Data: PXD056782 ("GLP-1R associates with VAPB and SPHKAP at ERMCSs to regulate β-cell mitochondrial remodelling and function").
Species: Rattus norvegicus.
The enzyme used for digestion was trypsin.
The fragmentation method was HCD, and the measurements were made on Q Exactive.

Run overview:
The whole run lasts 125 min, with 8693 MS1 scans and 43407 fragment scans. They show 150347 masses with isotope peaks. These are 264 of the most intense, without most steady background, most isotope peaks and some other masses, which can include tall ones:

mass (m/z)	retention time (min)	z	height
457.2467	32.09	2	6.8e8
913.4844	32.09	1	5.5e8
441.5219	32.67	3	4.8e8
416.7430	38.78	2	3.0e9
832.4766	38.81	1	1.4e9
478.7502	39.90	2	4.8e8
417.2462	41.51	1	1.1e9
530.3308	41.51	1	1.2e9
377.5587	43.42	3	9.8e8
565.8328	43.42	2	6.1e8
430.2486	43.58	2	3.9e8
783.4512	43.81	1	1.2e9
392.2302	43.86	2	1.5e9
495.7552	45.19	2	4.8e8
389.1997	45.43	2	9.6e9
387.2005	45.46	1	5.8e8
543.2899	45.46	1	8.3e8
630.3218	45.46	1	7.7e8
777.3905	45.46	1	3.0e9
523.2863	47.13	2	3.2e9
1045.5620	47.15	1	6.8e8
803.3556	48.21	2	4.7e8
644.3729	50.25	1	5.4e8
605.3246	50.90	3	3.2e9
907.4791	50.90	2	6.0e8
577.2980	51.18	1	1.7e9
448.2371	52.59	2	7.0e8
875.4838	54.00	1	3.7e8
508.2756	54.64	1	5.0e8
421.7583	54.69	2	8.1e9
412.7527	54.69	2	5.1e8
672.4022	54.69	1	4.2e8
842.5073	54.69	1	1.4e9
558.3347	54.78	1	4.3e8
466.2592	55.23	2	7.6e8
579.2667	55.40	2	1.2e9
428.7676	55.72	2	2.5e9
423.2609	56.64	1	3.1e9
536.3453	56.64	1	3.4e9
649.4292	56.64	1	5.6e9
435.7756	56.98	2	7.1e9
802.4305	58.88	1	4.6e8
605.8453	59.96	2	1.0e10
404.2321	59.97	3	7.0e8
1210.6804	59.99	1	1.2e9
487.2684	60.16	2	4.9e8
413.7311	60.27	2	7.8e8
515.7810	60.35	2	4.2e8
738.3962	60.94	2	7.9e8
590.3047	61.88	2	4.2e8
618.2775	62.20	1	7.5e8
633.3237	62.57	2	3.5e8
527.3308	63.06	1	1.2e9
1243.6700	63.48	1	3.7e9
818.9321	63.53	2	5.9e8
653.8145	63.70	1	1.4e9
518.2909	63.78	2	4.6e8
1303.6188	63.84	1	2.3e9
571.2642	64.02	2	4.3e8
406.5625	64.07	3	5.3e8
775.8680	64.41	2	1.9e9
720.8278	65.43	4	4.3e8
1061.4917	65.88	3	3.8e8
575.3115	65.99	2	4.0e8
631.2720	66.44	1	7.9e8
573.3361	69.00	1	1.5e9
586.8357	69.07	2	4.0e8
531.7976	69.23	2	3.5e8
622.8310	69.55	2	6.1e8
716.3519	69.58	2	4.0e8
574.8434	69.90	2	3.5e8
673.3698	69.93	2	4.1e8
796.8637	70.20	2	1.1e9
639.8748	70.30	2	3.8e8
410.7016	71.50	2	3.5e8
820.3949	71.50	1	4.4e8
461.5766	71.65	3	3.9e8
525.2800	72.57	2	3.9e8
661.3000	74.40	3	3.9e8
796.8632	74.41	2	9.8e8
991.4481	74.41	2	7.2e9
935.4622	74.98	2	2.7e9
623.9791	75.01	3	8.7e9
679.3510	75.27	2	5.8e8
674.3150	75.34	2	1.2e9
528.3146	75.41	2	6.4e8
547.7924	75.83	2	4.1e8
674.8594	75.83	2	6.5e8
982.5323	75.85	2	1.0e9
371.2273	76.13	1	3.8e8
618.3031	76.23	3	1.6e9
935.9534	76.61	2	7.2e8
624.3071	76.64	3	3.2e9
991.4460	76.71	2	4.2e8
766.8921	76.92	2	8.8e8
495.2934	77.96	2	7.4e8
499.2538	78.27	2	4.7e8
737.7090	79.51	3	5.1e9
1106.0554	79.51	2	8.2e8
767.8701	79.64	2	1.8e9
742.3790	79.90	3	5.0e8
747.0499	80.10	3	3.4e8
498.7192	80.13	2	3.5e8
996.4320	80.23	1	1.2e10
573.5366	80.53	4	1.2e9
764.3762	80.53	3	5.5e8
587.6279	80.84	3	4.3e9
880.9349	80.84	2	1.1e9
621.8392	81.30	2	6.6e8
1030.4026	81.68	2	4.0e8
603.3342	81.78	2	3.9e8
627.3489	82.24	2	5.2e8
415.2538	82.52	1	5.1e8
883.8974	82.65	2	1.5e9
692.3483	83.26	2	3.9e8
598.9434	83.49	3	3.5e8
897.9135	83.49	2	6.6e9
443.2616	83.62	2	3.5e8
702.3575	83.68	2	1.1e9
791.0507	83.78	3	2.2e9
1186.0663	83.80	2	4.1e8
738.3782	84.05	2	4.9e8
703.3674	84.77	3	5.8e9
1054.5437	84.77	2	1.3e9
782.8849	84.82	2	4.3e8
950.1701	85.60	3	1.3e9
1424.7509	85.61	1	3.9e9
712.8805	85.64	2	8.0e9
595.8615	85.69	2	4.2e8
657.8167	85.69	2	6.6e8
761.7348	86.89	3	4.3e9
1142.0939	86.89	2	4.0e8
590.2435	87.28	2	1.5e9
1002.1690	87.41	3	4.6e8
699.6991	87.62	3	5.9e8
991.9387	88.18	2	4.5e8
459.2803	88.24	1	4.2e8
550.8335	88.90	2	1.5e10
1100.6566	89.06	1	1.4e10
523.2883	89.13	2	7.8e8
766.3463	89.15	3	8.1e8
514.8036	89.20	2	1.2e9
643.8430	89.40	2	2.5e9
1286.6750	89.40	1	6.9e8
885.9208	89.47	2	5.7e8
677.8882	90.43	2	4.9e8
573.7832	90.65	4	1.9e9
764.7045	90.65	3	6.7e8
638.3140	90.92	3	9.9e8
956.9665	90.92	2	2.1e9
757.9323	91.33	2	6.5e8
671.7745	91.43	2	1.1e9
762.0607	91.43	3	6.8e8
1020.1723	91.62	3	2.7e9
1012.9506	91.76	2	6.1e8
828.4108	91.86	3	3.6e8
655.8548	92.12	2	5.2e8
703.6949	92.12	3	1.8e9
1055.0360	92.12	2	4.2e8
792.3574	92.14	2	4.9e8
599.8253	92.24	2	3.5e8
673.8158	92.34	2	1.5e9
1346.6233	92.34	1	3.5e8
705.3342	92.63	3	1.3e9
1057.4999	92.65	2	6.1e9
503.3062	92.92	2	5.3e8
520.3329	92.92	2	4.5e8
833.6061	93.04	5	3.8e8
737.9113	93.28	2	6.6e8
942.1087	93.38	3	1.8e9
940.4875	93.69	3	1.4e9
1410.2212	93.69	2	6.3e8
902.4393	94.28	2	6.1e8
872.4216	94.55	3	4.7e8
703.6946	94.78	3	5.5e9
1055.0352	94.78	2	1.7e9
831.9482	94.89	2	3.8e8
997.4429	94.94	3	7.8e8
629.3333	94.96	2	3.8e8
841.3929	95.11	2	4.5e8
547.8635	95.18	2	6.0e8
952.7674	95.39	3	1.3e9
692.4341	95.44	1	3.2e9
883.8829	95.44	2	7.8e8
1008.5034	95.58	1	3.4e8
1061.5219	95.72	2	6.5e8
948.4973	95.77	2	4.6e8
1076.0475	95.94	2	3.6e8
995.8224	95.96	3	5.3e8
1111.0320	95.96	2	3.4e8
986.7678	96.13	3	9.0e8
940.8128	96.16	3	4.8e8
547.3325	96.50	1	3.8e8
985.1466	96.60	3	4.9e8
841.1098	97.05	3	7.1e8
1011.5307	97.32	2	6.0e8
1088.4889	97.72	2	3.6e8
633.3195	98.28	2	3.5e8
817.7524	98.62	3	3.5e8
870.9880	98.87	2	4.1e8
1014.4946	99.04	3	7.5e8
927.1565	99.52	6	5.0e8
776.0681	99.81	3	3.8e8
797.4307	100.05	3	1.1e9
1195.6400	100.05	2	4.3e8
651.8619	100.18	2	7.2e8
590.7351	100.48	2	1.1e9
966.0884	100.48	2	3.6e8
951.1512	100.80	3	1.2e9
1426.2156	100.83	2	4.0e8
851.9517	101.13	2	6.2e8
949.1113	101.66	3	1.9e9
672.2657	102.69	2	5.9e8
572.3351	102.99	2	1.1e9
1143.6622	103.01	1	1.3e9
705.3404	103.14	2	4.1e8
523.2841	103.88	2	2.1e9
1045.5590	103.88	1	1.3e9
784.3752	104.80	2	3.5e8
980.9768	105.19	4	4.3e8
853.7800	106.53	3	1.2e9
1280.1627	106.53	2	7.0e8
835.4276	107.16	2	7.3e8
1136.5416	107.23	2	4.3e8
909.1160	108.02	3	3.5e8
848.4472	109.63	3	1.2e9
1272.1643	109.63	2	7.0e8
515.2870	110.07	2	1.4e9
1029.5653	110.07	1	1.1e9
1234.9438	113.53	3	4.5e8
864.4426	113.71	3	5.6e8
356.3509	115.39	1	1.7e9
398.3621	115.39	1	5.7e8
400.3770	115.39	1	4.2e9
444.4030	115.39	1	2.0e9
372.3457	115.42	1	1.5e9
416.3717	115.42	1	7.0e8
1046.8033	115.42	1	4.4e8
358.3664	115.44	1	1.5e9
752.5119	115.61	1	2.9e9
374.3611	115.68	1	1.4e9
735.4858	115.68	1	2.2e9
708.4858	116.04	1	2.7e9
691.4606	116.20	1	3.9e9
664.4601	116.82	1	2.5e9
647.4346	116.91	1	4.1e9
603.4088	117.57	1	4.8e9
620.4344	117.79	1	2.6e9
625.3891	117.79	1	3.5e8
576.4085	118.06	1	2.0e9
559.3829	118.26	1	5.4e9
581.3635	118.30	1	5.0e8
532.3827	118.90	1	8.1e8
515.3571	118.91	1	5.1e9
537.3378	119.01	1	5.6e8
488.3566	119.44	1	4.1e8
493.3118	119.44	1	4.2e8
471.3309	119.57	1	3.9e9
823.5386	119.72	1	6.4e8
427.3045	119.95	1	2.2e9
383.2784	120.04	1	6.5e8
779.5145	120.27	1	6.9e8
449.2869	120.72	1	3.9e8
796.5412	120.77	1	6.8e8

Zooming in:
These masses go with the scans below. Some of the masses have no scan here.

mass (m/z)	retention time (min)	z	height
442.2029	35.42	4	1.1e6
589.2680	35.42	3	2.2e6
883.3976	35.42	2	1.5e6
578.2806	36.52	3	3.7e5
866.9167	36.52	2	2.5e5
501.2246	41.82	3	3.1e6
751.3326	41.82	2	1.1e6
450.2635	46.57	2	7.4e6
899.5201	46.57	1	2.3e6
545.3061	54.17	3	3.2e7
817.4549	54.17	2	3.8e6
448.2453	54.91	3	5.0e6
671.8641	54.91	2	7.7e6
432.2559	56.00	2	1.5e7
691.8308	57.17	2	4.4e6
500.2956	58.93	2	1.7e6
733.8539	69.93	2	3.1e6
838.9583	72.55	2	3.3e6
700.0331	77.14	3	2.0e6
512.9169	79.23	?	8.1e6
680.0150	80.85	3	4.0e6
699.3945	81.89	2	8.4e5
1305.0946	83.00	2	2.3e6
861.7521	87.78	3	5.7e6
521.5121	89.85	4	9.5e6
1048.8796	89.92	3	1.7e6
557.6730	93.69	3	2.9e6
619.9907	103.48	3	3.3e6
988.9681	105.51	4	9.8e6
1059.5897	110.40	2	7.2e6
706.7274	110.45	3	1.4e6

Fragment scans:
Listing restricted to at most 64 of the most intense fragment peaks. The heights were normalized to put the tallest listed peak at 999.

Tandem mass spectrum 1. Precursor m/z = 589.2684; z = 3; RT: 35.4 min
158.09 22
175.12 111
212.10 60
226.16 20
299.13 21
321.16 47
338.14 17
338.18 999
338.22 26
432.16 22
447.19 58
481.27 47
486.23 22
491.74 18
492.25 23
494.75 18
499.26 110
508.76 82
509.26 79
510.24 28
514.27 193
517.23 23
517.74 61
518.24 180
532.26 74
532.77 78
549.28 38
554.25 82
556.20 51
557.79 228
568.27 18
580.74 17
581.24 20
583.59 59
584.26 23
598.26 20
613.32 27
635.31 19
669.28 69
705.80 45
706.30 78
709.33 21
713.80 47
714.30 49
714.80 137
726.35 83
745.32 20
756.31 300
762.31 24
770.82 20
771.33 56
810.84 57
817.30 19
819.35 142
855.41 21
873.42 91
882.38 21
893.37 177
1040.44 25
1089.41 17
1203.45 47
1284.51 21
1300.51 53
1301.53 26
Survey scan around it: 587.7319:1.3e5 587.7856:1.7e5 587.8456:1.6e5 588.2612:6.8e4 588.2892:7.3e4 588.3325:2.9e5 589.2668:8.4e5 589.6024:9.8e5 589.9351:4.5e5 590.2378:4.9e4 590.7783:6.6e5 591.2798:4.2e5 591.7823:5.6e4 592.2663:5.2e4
Proposed sequence: KPNSGQNFHSDTDYR [very strong]
Assigned peaks: y1-NH3 at 158.09 | y1 at 175.12 | int(PN) at 212.10 | b2 at 226.16 | int(PNS) at 299.13 | y2-NH3 at 321.16 | y2 at 338.18 | y7++ at 447.19 | y4 at 554.25 | parent-NH3+++ at 583.59 | b11-NH3++ at 598.26 | y5 at 669.28 | b13-H2O++ at 705.80 | b13-NH3++ at 706.30 | b7-NH3 at 709.33 | y12++ at 713.80 | y12++ isotope at 714.30 | b13++ at 714.80 | b7 at 726.35 | y6 at 756.31 | y13-NH3++ at 762.31 | y13++ at 770.82 | y14-NH3++ at 810.84 | y14++ at 819.35 | b8-H2O at 855.41 | b8 at 873.42 | y7 at 893.37 | y8 at 1040.44

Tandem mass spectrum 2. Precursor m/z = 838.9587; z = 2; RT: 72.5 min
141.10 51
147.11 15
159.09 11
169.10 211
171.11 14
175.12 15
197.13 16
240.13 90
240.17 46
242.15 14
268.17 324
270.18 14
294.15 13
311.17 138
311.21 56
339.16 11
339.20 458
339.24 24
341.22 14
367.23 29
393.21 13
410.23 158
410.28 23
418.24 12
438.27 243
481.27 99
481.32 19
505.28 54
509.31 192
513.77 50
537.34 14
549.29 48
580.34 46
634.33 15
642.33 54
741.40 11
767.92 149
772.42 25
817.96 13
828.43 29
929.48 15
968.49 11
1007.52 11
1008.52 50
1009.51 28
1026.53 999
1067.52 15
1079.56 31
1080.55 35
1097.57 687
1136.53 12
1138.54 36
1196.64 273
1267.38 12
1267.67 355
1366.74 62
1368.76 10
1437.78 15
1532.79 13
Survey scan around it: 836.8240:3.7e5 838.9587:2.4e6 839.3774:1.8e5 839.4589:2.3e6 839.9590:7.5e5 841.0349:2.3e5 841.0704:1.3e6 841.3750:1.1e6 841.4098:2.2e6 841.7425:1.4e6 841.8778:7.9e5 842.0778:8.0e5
Proposed sequence: [Carbamyl]-VPAVAVAPTSVHSSVGR [strong]
Assigned peaks: int(PA-CO) at 141.10 | int(PA) at 169.10 | int(AV) at 171.11 | y1 at 175.12 | b2 at 240.13 | int(AVA) at 242.15 | int(PAV) at 268.17 | int(VAV) at 270.18 | b3 at 311.17 | int(PAVA) at 339.20 | int(AVAV) at 341.22 | b4 at 410.23 | y4 at 418.24 | int(PAVAV) at 438.27 | y5 at 505.28 | int(PAVAVA) at 509.31 | y10++ at 513.77 | y11++ at 549.29 | b6 at 580.34 | y13++ at 634.33 | y6 at 642.33 | y7 at 741.40 | y16++ at 767.92 | y8 at 828.43 | y9 at 929.48 | y10-H2O at 1008.52 | y10-NH3 at 1009.51 | y10 at 1026.53 | y11-H2O at 1079.56 | y11-NH3 at 1080.55 | y11 at 1097.57 | y12 at 1196.64 | y13 at 1267.67 | y14 at 1366.74 | y15 at 1437.78

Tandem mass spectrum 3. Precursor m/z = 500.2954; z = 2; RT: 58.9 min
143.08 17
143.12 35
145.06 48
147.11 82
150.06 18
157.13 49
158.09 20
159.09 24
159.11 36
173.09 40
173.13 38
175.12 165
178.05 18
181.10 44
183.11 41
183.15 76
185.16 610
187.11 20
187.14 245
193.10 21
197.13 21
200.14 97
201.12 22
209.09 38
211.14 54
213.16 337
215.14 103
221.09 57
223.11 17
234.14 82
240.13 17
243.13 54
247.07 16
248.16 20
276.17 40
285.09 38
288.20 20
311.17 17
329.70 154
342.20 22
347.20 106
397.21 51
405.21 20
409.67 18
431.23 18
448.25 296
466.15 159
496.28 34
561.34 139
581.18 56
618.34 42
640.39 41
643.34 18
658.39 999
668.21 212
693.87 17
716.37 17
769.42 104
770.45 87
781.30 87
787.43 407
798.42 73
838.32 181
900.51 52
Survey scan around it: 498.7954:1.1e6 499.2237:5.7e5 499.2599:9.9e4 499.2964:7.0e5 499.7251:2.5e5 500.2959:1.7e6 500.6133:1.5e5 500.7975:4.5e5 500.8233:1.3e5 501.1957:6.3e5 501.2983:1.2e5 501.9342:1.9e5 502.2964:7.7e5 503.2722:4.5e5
Proposed sequence: VLEPLTATR [very strong]
Assigned peaks: y1-NH3 at 158.09 | int(TA) at 173.09 | y1 at 175.12 | int(PL-CO) at 183.15 | a2 at 185.16 | int(LT-CO) at 187.14 | int(LT-H2O) at 197.13 | int(PL) at 211.14 | b2 at 213.16 | int(LT) at 215.14 | int(LE) at 243.13 | y2 at 276.17 | y6++ at 329.70 | b3 at 342.20 | y3 at 347.20 | y4-NH3 at 431.23 | y4 at 448.25 | y5 at 561.34 | y6 at 658.39 | y7-H2O at 769.42 | y7 at 787.43 | y8 at 900.51

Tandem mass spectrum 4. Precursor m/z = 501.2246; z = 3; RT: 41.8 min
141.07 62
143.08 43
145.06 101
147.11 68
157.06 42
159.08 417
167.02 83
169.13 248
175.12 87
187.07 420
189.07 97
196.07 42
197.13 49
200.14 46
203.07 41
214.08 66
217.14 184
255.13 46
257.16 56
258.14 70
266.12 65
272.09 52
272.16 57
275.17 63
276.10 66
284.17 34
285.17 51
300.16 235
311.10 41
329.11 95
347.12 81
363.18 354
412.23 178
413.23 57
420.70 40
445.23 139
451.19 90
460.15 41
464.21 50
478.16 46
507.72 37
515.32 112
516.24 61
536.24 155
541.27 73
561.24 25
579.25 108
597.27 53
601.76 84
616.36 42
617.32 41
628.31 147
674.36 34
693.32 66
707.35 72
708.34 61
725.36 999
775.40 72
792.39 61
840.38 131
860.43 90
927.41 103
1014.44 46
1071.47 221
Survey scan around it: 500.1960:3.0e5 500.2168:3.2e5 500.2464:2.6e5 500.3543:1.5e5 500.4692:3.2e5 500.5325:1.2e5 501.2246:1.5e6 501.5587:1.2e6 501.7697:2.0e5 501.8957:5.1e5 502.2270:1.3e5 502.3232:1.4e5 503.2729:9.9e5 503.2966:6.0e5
Proposed sequence: DALMGSSDPSEHQK [very strong]
Assigned peaks: int(GS) at 145.06 | y1 at 147.11 | a2 at 159.08 | b2 at 187.07 | int(MG) at 189.07 | int(SD) at 203.07 | y2-H2O at 257.16 | y2-NH3 at 258.14 | int(HQ) at 266.12 | a3 at 272.16 | y2 at 275.17 | int(MGS) at 276.10 | b3 at 300.16 | int(GSSD) at 347.12 | y6++ at 363.18 | y3 at 412.23 | y7++ at 420.70 | int(PSEH) at 451.19 | y8++ at 464.21 | y9++ at 507.72 | y10++ at 536.24 | y4 at 541.27 | int(PSEHQ) at 579.25 | y11++ at 601.76 | y5 at 628.31 | y6-H2O at 707.35 | y6-NH3 at 708.34 | y6 at 725.36 | y7 at 840.38 | y8 at 927.41 | y9 at 1014.44 | y10 at 1071.47

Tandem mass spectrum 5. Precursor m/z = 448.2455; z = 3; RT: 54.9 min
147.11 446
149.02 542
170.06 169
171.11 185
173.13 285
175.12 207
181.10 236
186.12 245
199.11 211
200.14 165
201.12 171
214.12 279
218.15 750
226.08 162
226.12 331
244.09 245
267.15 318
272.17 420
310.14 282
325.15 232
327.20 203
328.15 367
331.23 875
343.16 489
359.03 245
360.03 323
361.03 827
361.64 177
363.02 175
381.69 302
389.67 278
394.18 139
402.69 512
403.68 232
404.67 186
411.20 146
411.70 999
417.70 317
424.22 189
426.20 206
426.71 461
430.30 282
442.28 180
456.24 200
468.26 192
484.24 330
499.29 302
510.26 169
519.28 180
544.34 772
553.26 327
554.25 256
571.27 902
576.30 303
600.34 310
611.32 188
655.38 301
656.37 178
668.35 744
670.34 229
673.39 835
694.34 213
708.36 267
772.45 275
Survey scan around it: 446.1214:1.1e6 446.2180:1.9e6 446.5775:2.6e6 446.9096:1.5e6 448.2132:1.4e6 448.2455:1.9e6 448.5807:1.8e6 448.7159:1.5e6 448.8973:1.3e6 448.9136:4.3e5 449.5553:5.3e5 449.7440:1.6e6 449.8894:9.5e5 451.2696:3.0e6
Proposed sequence: DKPTEVENVLAK [very strong]
Assigned peaks: y1 at 147.11 | y2-H2O at 200.14 | y2-NH3 at 201.12 | y2 at 218.15 | b2-H2O at 226.12 | int(PTE-H2O) at 310.14 | int(VEN-H2O) at 325.15 | int(KPT) at 327.20 | int(PTE) at 328.15 | y3 at 331.23 | int(VEN) at 343.16 | b4-H2O at 424.22 | y4 at 430.30 | int(KPTE) at 456.24 | y5 at 544.34 | b5-H2O at 553.26 | b5-NH3 at 554.25 | b5 at 571.27 | y6-H2O at 655.38 | b6 at 670.34 | y6 at 673.39 | y7 at 772.45

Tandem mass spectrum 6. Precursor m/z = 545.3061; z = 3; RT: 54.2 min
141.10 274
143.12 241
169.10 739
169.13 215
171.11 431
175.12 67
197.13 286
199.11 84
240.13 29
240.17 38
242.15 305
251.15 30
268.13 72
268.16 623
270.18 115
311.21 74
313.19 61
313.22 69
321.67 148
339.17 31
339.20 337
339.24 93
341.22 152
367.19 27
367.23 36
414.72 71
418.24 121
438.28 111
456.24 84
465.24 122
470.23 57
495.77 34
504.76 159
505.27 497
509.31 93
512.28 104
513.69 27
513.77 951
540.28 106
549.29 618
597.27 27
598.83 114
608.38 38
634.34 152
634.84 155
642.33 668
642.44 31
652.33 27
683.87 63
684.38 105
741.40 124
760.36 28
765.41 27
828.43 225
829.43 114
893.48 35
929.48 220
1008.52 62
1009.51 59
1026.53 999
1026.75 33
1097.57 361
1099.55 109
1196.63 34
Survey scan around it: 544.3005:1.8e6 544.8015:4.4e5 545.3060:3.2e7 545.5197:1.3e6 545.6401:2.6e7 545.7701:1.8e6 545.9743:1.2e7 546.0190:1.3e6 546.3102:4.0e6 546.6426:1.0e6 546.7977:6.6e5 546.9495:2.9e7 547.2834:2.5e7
Compared with scan 2, this peptide measures about 43.01 Da lighter. Recurring here: scan 2's y8, y9, y10, y10++, y11, y11++, y12 and y13++. Shifted by that mass: scan 2's b2 to 197.13, b3 to 268.16, b4 to 367.23.
Proposed sequence: VPAVAVAPTSVHSSVGR [very strong]
Assigned peaks: int(PA-CO) at 141.10 | int(AV-CO) at 143.12 | int(PA) at 169.10 | a2 at 169.13 | int(AV) at 171.11 | y1 at 175.12 | b2 at 197.13 | int(PT) at 199.11 | a3 at 240.17 | int(AVA) at 242.15 | b3 at 268.16 | int(VAV) at 270.18 | y6++ at 321.67 | int(PAVA) at 339.20 | a4 at 339.24 | int(AVAV) at 341.22 | b4 at 367.23 | y8++ at 414.72 | y4 at 418.24 | y9-H2O++ at 456.24 | y9++ at 465.24 | y10-H2O++ at 504.76 | y5 at 505.27 | int(PAVAVA) at 509.31 | y16+++ at 512.28 | y10++ at 513.77 | y11-H2O++ at 540.28 | y11++ at 549.29 | y12++ at 598.83 | b7 at 608.38 | y13++ at 634.34 | y13++ isotope at 634.84 | y6 at 642.33 | y14++ at 683.87 | y14++ isotope at 684.38 | y7 at 741.40 | y8 at 828.43 | y9 at 929.48 | y10-H2O at 1008.52 | y10-NH3 at 1009.51 | y10 at 1026.53 | y11 at 1097.57 | y12 at 1196.63

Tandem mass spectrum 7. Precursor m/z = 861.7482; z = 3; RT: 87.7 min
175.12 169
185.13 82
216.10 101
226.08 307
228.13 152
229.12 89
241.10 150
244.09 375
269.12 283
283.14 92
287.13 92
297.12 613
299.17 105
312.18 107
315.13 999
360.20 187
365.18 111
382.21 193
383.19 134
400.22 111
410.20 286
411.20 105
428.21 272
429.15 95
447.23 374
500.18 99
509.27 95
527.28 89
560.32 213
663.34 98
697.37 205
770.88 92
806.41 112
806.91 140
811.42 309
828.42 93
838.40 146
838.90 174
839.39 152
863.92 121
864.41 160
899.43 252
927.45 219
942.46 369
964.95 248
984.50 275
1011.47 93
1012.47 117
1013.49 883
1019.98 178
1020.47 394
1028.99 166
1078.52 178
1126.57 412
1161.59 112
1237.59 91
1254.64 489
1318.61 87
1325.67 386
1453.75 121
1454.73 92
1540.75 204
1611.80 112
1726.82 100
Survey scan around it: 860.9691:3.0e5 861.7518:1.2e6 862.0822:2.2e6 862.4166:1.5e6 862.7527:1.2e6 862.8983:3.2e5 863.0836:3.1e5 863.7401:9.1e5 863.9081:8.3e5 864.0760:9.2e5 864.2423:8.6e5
Proposed sequence: ENALVQMADASQAQIAMNHLSGQR [very strong]
Assigned peaks: y1 at 175.12 | int(AL) at 185.13 | a2 at 216.10 | b2-H2O at 226.08 | int(VQ) at 228.13 | b2 at 244.09 | a3 at 287.13 | b3-H2O at 297.12 | int(NAL) at 299.17 | b3 at 315.13 | y3 at 360.20 | a4 at 400.22 | b4-H2O at 410.20 | b4 at 428.21 | y4 at 447.23 | b5-H2O at 509.27 | b5 at 527.28 | y5 at 560.32 | y12++ at 663.34 | y6 at 697.37 | y14++ at 770.88 | y15++ at 806.41 | y15++ isotope at 806.91 | y7 at 811.42 | y16++ at 863.92 | y16++ isotope at 864.41 | y17++ at 899.43 | y8 at 942.46 | y18++ at 964.95 | b19++ at 1012.47 | y9 at 1013.49 | y19-H2O++ at 1019.98 | y19-NH3++ at 1020.47 | y19++ at 1028.99 | y20++ at 1078.52 | y10 at 1126.57 | y22-H2O++ at 1161.59 | y11 at 1254.64 | y12 at 1325.67 | y14 at 1540.75 | y15 at 1611.80 | y16 at 1726.82

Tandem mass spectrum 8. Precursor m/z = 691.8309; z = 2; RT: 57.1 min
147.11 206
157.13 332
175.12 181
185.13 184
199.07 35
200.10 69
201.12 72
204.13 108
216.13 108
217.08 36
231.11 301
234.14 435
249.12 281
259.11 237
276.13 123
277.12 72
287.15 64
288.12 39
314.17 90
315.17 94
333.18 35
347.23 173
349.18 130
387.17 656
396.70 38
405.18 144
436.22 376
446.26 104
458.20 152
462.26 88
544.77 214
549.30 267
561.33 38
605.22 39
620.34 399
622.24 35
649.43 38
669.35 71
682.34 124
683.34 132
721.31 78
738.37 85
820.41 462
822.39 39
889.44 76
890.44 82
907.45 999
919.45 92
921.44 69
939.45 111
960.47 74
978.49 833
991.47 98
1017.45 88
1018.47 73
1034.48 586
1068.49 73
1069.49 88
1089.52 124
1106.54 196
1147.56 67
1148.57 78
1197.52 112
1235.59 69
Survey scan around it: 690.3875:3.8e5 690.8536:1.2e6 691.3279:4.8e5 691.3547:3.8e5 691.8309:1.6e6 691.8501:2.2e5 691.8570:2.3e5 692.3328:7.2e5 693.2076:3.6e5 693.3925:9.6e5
Proposed sequence: EFQASEAALSSSR [very strong]
Assigned peaks: int(AL-CO) at 157.13 | y1 at 175.12 | int(AL) at 185.13 | int(SE-H2O) at 199.07 | int(QA) at 200.10 | int(LS) at 201.12 | int(SE) at 217.08 | a2 at 249.12 | b2-H2O at 259.11 | int(FQ) at 276.13 | b2 at 277.12 | int(ASE) at 288.12 | y3 at 349.18 | b3-H2O at 387.17 | b3 at 405.18 | y4 at 436.22 | b4-H2O at 458.20 | y11-H2O++ at 544.77 | y5 at 549.30 | y6 at 620.34 | y8 at 820.41 | y9-H2O at 889.44 | y9-H2O isotope at 890.44 | y9 at 907.45 | y10-H2O at 960.47 | y10 at 978.49 | b10-NH3 at 1017.45 | b10 at 1034.48 | y11-NH3 at 1089.52 | y11 at 1106.54 | y12-H2O at 1235.59

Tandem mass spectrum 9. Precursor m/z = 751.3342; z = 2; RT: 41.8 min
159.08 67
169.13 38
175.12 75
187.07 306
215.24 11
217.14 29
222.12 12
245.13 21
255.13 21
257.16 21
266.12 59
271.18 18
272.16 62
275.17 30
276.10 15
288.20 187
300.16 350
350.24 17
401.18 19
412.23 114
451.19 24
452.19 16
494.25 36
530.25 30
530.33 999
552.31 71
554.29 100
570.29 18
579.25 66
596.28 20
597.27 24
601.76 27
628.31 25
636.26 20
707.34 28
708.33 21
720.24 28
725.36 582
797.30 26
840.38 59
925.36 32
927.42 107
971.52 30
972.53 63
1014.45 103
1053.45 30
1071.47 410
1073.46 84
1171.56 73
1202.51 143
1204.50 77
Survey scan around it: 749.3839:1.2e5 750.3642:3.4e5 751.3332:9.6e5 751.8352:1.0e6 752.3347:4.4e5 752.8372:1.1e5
Same neutral mass as scan 4, at another charge and at about the same time. Recurring here: scan 4's y3, y5, y6, y7, y8, y9, y10 and y11++.
Proposed sequence: DALMGSSDPSEHQK [very strong]
Assigned peaks: a2 at 159.08 | b2 at 187.07 | int(LM-CO) at 217.14 | int(LM) at 245.13 | y2-H2O at 257.16 | int(HQ) at 266.12 | a3 at 272.16 | y2 at 275.17 | b3 at 300.16 | y3 at 412.23 | int(PSEH) at 451.19 | int(PSEHQ) at 579.25 | y11++ at 601.76 | y5 at 628.31 | y6-H2O at 707.34 | y6-NH3 at 708.33 | y6 at 725.36 | y7 at 840.38 | y8 at 927.42 | y9 at 1014.45 | y10-H2O at 1053.45 | y10 at 1071.47 | y11 at 1202.51

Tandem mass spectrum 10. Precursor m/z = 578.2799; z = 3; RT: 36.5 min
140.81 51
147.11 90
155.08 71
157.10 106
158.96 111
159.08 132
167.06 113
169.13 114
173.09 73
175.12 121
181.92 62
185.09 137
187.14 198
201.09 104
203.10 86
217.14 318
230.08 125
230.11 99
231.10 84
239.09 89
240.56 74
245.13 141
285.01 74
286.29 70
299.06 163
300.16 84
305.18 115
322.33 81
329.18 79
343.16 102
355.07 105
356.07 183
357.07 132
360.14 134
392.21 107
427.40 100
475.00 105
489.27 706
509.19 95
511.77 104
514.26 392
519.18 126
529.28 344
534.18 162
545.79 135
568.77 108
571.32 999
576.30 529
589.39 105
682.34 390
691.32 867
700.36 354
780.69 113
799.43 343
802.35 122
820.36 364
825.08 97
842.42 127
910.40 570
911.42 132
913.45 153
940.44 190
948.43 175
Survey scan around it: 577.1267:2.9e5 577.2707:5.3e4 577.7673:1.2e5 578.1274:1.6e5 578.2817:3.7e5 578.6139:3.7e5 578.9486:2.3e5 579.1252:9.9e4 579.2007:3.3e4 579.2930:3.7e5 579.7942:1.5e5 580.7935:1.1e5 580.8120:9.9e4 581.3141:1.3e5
Proposed sequence: LKTEEPSGAEDSPSGTK [very strong]
Assigned peaks: y1 at 147.11 | y5++ at 245.13 | y3 at 305.18 | int(PSGT) at 343.16 | int(TEE) at 360.14 | y4 at 392.21 | y5 at 489.27 | y6 at 576.30 | y7 at 691.32 | y8-H2O at 802.35 | y8 at 820.36 | b8 at 842.42 | y10 at 948.43

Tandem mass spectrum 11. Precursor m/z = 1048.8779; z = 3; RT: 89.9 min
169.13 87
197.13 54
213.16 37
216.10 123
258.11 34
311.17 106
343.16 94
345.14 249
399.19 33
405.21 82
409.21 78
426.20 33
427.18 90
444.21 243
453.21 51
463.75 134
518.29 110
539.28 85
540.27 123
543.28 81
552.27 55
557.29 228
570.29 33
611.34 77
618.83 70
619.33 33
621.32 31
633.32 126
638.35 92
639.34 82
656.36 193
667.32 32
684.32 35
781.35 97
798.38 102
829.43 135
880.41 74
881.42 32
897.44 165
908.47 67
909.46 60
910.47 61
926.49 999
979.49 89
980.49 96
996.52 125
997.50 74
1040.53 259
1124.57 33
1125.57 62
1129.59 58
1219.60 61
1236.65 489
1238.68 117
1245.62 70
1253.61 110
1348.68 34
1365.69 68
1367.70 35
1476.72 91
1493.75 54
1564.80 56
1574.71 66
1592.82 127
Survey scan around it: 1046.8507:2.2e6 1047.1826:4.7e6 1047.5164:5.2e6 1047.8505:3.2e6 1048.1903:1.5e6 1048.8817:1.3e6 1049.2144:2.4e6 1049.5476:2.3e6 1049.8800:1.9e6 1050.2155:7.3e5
Proposed sequence: TNEVLVPTNGTVNNVVQEPVNPPVDISGNK [very strong]
Assigned peaks: int(VP-CO) at 169.13 | int(VP) at 197.13 | int(VL) at 213.16 | b2 at 216.10 | int(QE) at 258.11 | int(PVN) at 311.17 | int(NEV) at 343.16 | b3 at 345.14 | y4 at 405.21 | int(PPVD) at 409.21 | b4-H2O at 426.20 | b4-NH3 at 427.18 | b4 at 444.21 | y9++ at 463.75 | y5 at 518.29 | b5-H2O at 539.28 | b5-NH3 at 540.27 | b5 at 557.29 | int(PTNGTV) at 570.29 | y12++ at 618.83 | y6 at 633.32 | b6-H2O at 638.35 | b6-NH3 at 639.34 | b6 at 656.36 | y8 at 829.43 | y9-NH3 at 909.46 | y9-NH3 isotope at 910.47 | y9 at 926.49 | y10 at 1040.53 | y12 at 1236.65 | y13 at 1365.69 | y14-NH3 at 1476.72 | y14 at 1493.75 | y15 at 1592.82

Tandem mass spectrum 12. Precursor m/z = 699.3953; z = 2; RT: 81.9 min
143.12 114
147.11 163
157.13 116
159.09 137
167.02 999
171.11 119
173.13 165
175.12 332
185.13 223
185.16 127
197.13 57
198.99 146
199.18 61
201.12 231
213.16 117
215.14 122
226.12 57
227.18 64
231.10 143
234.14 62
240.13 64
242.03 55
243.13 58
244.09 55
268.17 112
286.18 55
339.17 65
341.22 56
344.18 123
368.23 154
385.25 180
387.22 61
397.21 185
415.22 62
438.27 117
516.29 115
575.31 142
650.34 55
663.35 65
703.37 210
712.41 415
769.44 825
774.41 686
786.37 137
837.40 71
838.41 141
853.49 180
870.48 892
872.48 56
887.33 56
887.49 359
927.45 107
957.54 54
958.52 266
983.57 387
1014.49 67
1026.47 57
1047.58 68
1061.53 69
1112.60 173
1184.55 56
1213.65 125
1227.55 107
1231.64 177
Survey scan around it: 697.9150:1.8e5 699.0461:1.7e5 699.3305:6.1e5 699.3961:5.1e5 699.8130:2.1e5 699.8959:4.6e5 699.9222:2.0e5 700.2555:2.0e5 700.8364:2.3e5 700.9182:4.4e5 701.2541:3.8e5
Proposed sequence: LATQ[Deamidated]LTGPVMPIR [very strong]
Assigned peaks: a2 at 157.13 | y1 at 175.12 | b2 at 185.13 | b3-H2O at 268.17 | b3 at 286.18 | int(TQ[Deamidated]L) at 344.18 | y3-NH3 at 368.23 | y3 at 385.25 | a4 at 387.22 | b4-H2O at 397.21 | b4 at 415.22 | y4 at 516.29 | y6 at 712.41 | y7 at 769.44 | y8 at 870.48 | y9 at 983.57 | y10 at 1112.60 | y11 at 1213.65

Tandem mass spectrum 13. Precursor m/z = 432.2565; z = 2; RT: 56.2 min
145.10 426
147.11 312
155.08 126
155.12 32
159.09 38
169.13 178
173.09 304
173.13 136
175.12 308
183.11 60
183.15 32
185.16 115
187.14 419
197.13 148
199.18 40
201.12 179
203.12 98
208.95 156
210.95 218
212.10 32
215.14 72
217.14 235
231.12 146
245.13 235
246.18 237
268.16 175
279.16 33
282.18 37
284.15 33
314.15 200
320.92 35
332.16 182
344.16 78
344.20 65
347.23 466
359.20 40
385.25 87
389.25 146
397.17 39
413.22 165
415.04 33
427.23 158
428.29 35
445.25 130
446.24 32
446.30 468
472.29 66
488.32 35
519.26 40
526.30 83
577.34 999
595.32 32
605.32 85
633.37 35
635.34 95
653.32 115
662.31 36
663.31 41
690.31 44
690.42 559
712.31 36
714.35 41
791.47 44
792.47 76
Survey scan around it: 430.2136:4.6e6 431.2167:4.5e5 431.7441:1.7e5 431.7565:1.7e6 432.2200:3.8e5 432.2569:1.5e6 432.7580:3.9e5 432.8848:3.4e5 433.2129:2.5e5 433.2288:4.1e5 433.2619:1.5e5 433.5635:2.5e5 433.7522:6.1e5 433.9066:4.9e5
Proposed sequence: ATIMVTVK picked at isotope +1 [strong]
Assigned peaks: a2 at 145.10 | y1 at 147.11 | b2-H2O at 155.08 | b2 at 173.09 | int(VT-CO) at 173.13 | int(VT-H2O) at 183.11 | int(VT) at 201.12 | int(MV-CO) at 203.12 | y4-NH3++ at 215.14 | int(IM-CO) at 217.14 | int(MV) at 231.12 | int(IM) at 245.13 | y2 at 246.18 | b3-H2O at 268.16 | int(MVT-H2O) at 314.15 | int(MVT) at 332.16 | int(IMV) at 344.20 | y3 at 347.23 | y4-H2O at 428.29 | int(TIMV) at 445.25 | y4 at 446.30 | y5 at 577.34 | y6 at 690.42 | y7 at 791.47 | y7 isotope at 792.47

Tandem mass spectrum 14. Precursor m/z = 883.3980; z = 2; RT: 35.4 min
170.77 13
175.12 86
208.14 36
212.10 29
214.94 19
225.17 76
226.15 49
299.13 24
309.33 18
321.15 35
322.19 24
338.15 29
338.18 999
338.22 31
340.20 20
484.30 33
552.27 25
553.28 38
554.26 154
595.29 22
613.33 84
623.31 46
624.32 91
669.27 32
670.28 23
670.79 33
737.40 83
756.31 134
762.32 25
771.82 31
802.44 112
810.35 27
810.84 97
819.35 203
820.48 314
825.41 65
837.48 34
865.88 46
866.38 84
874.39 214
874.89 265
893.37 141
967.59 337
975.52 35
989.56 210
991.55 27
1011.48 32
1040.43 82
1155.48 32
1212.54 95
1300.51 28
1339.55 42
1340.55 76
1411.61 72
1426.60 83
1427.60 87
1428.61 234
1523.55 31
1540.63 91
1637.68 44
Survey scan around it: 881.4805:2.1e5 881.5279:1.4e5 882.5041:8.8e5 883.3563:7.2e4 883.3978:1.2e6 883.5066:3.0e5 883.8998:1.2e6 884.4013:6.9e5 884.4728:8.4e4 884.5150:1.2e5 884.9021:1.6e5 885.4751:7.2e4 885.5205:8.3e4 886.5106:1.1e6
The same neutral mass as scan 1, in a different charge state and at about the same time. Shared peaks include scan 1's b2, y1, y2, y4, y6, y7, y8 and y14++.
Proposed sequence: KPNSGQNFHSDTDYR [very strong]
Assigned peaks: y1 at 175.12 | b2-H2O at 208.14 | int(PN) at 212.10 | b2 at 226.15 | int(PNS) at 299.13 | y2-NH3 at 321.15 | b3-H2O at 322.19 | y2 at 338.18 | b3 at 340.20 | y4 at 554.26 | b6-NH3 at 595.29 | y11++ at 670.28 | y6 at 756.31 | y13-NH3++ at 762.32 | y14-H2O++ at 810.35 | y14-NH3++ at 810.84 | y14++ at 819.35 | parent-H2O++ at 874.39 | parent-NH3++ at 874.89 | y7 at 893.37 | y8 at 1040.43 | b11 at 1212.54 | y11 at 1339.55 | b13-NH3 at 1411.61 | y12 at 1426.60 | y12 isotope at 1427.60 | b13 at 1428.61 | y13 at 1540.63 | y14 at 1637.68

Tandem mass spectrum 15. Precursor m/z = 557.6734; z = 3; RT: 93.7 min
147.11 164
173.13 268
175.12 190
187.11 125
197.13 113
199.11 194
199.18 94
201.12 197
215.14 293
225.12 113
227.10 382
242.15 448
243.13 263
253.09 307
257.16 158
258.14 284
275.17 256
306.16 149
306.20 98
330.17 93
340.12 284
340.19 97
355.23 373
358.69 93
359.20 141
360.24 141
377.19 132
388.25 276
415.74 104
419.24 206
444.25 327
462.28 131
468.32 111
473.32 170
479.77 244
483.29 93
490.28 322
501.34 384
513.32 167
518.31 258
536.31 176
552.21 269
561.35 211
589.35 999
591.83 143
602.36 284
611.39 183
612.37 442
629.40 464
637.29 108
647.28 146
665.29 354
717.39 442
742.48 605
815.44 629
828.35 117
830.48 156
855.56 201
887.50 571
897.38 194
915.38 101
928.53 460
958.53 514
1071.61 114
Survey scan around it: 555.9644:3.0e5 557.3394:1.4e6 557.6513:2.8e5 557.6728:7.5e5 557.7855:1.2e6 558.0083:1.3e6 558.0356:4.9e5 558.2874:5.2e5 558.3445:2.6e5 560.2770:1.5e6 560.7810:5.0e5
Proposed sequence: APAHLVPEIIQLLQK picked at isotope +1 [very strong]
Assigned peaks: y1 at 147.11 | y2-H2O at 257.16 | y2-NH3 at 258.14 | y2 at 275.17 | int(PAH) at 306.16 | int(PEI) at 340.19 | int(IIQ) at 355.23 | b4 at 377.19 | y3 at 388.25 | int(PAHL) at 419.24 | a5 at 462.28 | int(IIQL) at 468.32 | int(QLLQ) at 483.29 | b5 at 490.28 | y4 at 501.34 | int(PAHLV) at 518.31 | a6 at 561.35 | b6 at 589.35 | y5-NH3 at 612.37 | y5 at 629.40 | y6 at 742.48 | b8 at 815.44 | y7 at 855.56 | b9 at 928.53

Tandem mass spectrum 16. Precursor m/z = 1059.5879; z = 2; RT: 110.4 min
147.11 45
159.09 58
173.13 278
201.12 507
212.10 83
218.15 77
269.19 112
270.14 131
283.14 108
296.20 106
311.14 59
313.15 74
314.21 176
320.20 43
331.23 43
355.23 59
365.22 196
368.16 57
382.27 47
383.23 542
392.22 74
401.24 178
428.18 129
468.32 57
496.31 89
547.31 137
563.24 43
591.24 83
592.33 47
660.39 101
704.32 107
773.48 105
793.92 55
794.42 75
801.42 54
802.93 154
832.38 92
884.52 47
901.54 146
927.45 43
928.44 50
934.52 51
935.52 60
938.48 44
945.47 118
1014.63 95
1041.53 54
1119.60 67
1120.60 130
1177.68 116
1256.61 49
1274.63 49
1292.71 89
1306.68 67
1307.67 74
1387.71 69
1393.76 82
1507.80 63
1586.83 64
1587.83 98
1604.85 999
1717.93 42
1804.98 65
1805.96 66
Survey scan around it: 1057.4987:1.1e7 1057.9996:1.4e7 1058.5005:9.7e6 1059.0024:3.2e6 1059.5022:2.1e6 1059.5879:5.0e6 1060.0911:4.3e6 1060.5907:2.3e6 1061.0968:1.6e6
Proposed sequence: SLLSLPNTDYIQLLSEIAK [very strong]
Assigned peaks: y1 at 147.11 | a2 at 173.13 | b2 at 201.12 | int(PN) at 212.10 | y2 at 218.15 | b3-H2O at 296.20 | int(PNT) at 313.15 | b3 at 314.21 | y3 at 331.23 | int(IQL) at 355.23 | b4-H2O at 383.23 | b4 at 401.24 | int(PNTD) at 428.18 | int(IQLL) at 468.32 | b5-H2O at 496.31 | y5 at 547.31 | int(PNTDY) at 591.24 | y6 at 660.39 | int(PNTDYI) at 704.32 | y7 at 773.48 | y14-H2O++ at 793.92 | y14-NH3++ at 794.42 | y14++ at 802.93 | y8 at 901.54 | y9 at 1014.63 | y10 at 1177.68 | y11 at 1292.71 | y12 at 1393.76 | y13 at 1507.80 | y14-H2O at 1586.83 | y14-NH3 at 1587.83 | y14 at 1604.85 | y15 at 1717.93 | y16 at 1804.98

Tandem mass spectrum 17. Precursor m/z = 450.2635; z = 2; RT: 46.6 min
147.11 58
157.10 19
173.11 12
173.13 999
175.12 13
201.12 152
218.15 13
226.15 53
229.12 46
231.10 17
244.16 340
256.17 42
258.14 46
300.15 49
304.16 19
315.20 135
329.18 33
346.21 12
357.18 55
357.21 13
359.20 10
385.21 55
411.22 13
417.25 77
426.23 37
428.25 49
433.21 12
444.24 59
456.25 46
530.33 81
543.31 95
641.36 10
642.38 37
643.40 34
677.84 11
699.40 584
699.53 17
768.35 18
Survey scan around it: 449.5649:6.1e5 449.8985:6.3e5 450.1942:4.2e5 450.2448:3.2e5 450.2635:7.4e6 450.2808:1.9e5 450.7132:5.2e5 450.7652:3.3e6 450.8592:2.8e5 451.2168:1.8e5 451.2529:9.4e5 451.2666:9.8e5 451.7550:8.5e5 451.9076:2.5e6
Proposed sequence: TVGVVEAPK [very strong]
Assigned peaks: y1 at 147.11 | int(VG) at 157.10 | a2 at 173.13 | b2 at 201.12 | y2-H2O at 226.15 | int(VE) at 229.12 | y2 at 244.16 | int(VGV) at 256.17 | b3 at 258.14 | int(VEA) at 300.15 | y3 at 315.20 | b4 at 357.21 | int(GVVE) at 385.21 | y4-H2O at 426.23 | y4 at 444.24 | y5 at 543.31 | y6 at 642.38 | y7 at 699.40

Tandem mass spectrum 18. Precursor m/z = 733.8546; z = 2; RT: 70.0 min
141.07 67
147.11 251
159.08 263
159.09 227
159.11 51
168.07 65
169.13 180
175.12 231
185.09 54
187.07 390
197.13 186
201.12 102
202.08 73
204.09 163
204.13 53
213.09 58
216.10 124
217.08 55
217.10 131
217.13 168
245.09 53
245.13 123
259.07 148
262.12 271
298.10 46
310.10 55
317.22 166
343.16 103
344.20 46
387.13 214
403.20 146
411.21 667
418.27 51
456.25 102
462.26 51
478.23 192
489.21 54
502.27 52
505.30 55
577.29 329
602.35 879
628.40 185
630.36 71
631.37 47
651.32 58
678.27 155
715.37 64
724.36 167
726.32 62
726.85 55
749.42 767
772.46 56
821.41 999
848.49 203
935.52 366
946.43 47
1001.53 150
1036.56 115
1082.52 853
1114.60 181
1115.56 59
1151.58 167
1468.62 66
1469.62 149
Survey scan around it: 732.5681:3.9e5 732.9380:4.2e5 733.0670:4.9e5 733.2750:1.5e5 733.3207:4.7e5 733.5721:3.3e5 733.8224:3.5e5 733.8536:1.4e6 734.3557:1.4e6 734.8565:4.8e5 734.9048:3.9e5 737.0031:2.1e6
Proposed sequence: GEEDTSVFPSTGIK [very strong]
Assigned peaks: y1 at 147.11 | a2 at 159.08 | b2 at 187.07 | b3-H2O at 298.10 | y3 at 317.22 | int(PSTG) at 343.16 | int(VFP) at 344.20 | y4 at 418.27 | int(PSTGI) at 456.25 | y5 at 505.30 | y6 at 602.35 | y7 at 749.42 | y8 at 848.49 | y9 at 935.52 | y10 at 1036.56 | y11 at 1151.58

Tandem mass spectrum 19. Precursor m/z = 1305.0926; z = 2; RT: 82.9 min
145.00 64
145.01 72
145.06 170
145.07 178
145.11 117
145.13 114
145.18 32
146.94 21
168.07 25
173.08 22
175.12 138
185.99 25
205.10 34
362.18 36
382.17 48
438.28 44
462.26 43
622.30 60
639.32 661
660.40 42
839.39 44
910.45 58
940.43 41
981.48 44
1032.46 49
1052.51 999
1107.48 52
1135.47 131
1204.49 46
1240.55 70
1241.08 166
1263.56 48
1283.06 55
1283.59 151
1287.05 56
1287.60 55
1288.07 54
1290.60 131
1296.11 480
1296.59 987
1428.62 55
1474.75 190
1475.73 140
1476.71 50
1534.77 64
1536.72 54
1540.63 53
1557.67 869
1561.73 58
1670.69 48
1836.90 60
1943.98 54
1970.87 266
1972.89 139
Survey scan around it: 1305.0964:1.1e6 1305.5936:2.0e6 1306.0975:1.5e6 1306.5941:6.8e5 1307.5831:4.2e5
Proposed sequence: ESTAAYQTSSSPPIDAAAAEPYGFR, carrying a sodium ion in place of a proton (+21.982 Da) at an undetermined site [weak]
Assigned peaks: y1 at 175.12 | int(GF) at 205.10 | y3-NH3 at 362.18 | y5-NH3 at 622.30 | y5 at 639.32 | y7 at 839.39 | y8 at 910.45 | y9 at 981.48 | y10 at 1052.51 | b11 at 1135.47 | parent-H2O++ at 1296.11 | parent-NH3++ at 1296.59 | y14 at 1474.75 | b15-NH3 at 1540.63 | b15 at 1557.67 | y18 at 1836.90 | b20 at 1970.87

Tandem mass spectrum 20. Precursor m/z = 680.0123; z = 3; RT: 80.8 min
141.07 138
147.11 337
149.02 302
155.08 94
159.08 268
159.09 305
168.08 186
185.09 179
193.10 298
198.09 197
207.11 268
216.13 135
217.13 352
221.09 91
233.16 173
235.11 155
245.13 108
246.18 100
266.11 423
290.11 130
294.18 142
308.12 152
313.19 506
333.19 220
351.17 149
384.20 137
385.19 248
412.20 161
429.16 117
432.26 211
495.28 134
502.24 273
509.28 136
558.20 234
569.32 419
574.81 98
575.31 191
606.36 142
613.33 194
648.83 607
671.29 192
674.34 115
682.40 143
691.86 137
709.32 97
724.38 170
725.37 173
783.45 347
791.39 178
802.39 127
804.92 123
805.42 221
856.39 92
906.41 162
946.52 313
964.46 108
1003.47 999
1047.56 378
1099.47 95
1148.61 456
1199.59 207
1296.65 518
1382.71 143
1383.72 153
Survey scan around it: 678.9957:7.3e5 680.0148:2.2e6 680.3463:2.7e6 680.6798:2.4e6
Proposed sequence: QGPFPSKPPVPDTDEIWK [very strong]
Assigned peaks: y1 at 147.11 | immonium W at 159.09 | b2-H2O at 168.08 | b3-NH3 at 266.11 | int(PPV) at 294.18 | int(PSK) at 313.19 | y2 at 333.19 | b4-H2O at 412.20 | int(PDTD) at 429.16 | y8++ at 502.24 | b10-H2O++ at 509.28 | int(PDTDE) at 558.20 | y4 at 575.31 | int(PSKPPV) at 606.36 | y11++ at 648.83 | int(PDTDEI) at 671.29 | parent-NH3+++ at 674.34 | b7-H2O at 724.38 | b7-NH3 at 725.37 | y6 at 791.39 | y14++ at 804.92 | y14++ isotope at 805.42 | y7 at 906.41 | y8 at 1003.47 | y10 at 1199.59 | y11 at 1296.65

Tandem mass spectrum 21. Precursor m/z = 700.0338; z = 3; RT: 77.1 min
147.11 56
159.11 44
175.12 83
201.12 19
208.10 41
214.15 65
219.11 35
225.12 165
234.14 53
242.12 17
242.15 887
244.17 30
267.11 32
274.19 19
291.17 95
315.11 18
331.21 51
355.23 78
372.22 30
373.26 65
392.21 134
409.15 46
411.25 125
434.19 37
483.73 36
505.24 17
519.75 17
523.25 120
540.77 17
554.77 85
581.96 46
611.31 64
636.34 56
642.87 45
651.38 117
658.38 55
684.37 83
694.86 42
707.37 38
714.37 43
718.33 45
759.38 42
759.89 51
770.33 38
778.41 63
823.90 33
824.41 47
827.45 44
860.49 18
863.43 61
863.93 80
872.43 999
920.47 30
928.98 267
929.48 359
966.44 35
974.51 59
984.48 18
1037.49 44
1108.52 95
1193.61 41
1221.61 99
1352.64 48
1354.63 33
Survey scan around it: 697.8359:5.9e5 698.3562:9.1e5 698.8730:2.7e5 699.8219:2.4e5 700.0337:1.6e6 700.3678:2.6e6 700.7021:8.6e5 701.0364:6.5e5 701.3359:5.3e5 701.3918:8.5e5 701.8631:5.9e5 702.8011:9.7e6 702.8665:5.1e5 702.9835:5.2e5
Proposed sequence: LQIPEEEREPVAAIMTGSK [very strong]
Assigned peaks: y1 at 147.11 | a2 at 214.15 | b2-NH3 at 225.12 | y2 at 234.14 | b2 at 242.15 | y3 at 291.17 | b3 at 355.23 | y4 at 392.21 | y5-H2O at 505.24 | y5 at 523.25 | y16+++ at 581.96 | b10++ at 611.31 | y6 at 636.34 | y13++ at 694.86 | y7 at 707.37 | y14++ at 759.38 | y14++ isotope at 759.89 | int(PEEERE) at 770.33 | y8 at 778.41 | y15++ at 823.90 | y15++ isotope at 824.41 | y16-H2O++ at 863.43 | y16-H2O++ isotope at 863.93 | y16++ at 872.43 | y17-NH3++ at 920.47 | y17++ at 928.98 | y17++ isotope at 929.48 | y18-NH3++ at 984.48 | a10 at 1193.61 | b10 at 1221.61

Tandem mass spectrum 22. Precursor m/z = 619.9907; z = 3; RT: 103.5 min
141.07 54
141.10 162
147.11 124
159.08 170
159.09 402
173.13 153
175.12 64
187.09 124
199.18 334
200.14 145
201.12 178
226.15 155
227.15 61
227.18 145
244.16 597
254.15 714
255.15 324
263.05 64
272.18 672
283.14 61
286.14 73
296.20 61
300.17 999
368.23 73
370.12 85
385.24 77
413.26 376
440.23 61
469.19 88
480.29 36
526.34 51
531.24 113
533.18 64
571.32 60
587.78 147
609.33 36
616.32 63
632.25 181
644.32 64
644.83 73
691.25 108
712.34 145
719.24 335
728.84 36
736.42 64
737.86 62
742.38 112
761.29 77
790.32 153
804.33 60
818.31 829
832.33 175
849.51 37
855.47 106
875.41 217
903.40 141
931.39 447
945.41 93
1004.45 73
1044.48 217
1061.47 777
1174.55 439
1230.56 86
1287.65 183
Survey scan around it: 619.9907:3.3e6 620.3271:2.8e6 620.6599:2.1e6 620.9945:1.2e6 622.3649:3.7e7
Proposed sequence: ASILWLIGEYCEHVPK [very strong]
Assigned peaks: b2-H2O at 141.07 | y1 at 147.11 | b2 at 159.08 | immonium W at 159.09 | y2-H2O at 226.15 | y2 at 244.16 | b3-H2O at 254.15 | int(CEH) at 370.12 | b4 at 385.24 | int(ILW) at 413.26 | int(CEHV) at 469.19 | y4 at 480.29 | int(ILWL) at 526.34 | y9++ at 531.24 | int(YCEH) at 533.18 | b5 at 571.32 | y10++ at 587.78 | y5 at 609.33 | y11++ at 644.32 | y11++ isotope at 644.83 | y6 at 712.34 | y12-NH3++ at 728.84 | y7 at 875.41 | y8 at 1004.45 | y9 at 1061.47 | y10 at 1174.55 | y11 at 1287.65

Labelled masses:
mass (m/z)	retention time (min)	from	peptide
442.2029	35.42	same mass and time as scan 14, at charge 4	KPNSGQNFHSDTDYR
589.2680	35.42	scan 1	KPNSGQNFHSDTDYR
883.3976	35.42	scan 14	KPNSGQNFHSDTDYR
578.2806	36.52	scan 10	LKTEEPSGAEDSPSGTK
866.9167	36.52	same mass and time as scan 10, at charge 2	LKTEEPSGAEDSPSGTK
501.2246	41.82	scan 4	DALMGSSDPSEHQK
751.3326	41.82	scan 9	DALMGSSDPSEHQK
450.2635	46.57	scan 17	TVGVVEAPK
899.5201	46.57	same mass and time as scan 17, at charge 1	TVGVVEAPK
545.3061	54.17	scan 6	VPAVAVAPTSVHSSVGR
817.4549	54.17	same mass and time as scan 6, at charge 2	VPAVAVAPTSVHSSVGR
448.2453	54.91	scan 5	DKPTEVENVLAK
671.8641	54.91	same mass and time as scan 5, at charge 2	DKPTEVENVLAK
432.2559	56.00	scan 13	ATIMVTVK picked at isotope +1
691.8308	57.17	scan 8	EFQASEAALSSSR
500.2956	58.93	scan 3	VLEPLTATR
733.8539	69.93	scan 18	GEEDTSVFPSTGIK
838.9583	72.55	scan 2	[Carbamyl]-VPAVAVAPTSVHSSVGR
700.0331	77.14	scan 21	LQIPEEEREPVAAIMTGSK
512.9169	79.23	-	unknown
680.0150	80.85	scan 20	QGPFPSKPPVPDTDEIWK
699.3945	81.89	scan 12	LATQ[Deamidated]LTGPVMPIR
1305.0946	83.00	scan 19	ESTAAYQTSSSPPIDAAAAEPYGFR + a sodium ion in place of a proton (+21.982 Da) (site open) (only a guess)
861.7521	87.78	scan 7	ENALVQMADASQAQIAMNHLSGQR
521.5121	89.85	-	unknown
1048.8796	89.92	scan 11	TNEVLVPTNGTVNNVVQEPVNPPVDISGNK
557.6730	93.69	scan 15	APAHLVPEIIQLLQK picked at isotope +1
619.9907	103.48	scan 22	ASILWLIGEYCEHVPK
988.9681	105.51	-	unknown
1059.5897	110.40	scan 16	SLLSLPNTDYIQLLSEIAK
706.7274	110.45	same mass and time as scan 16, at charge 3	SLLSLPNTDYIQLLSEIAK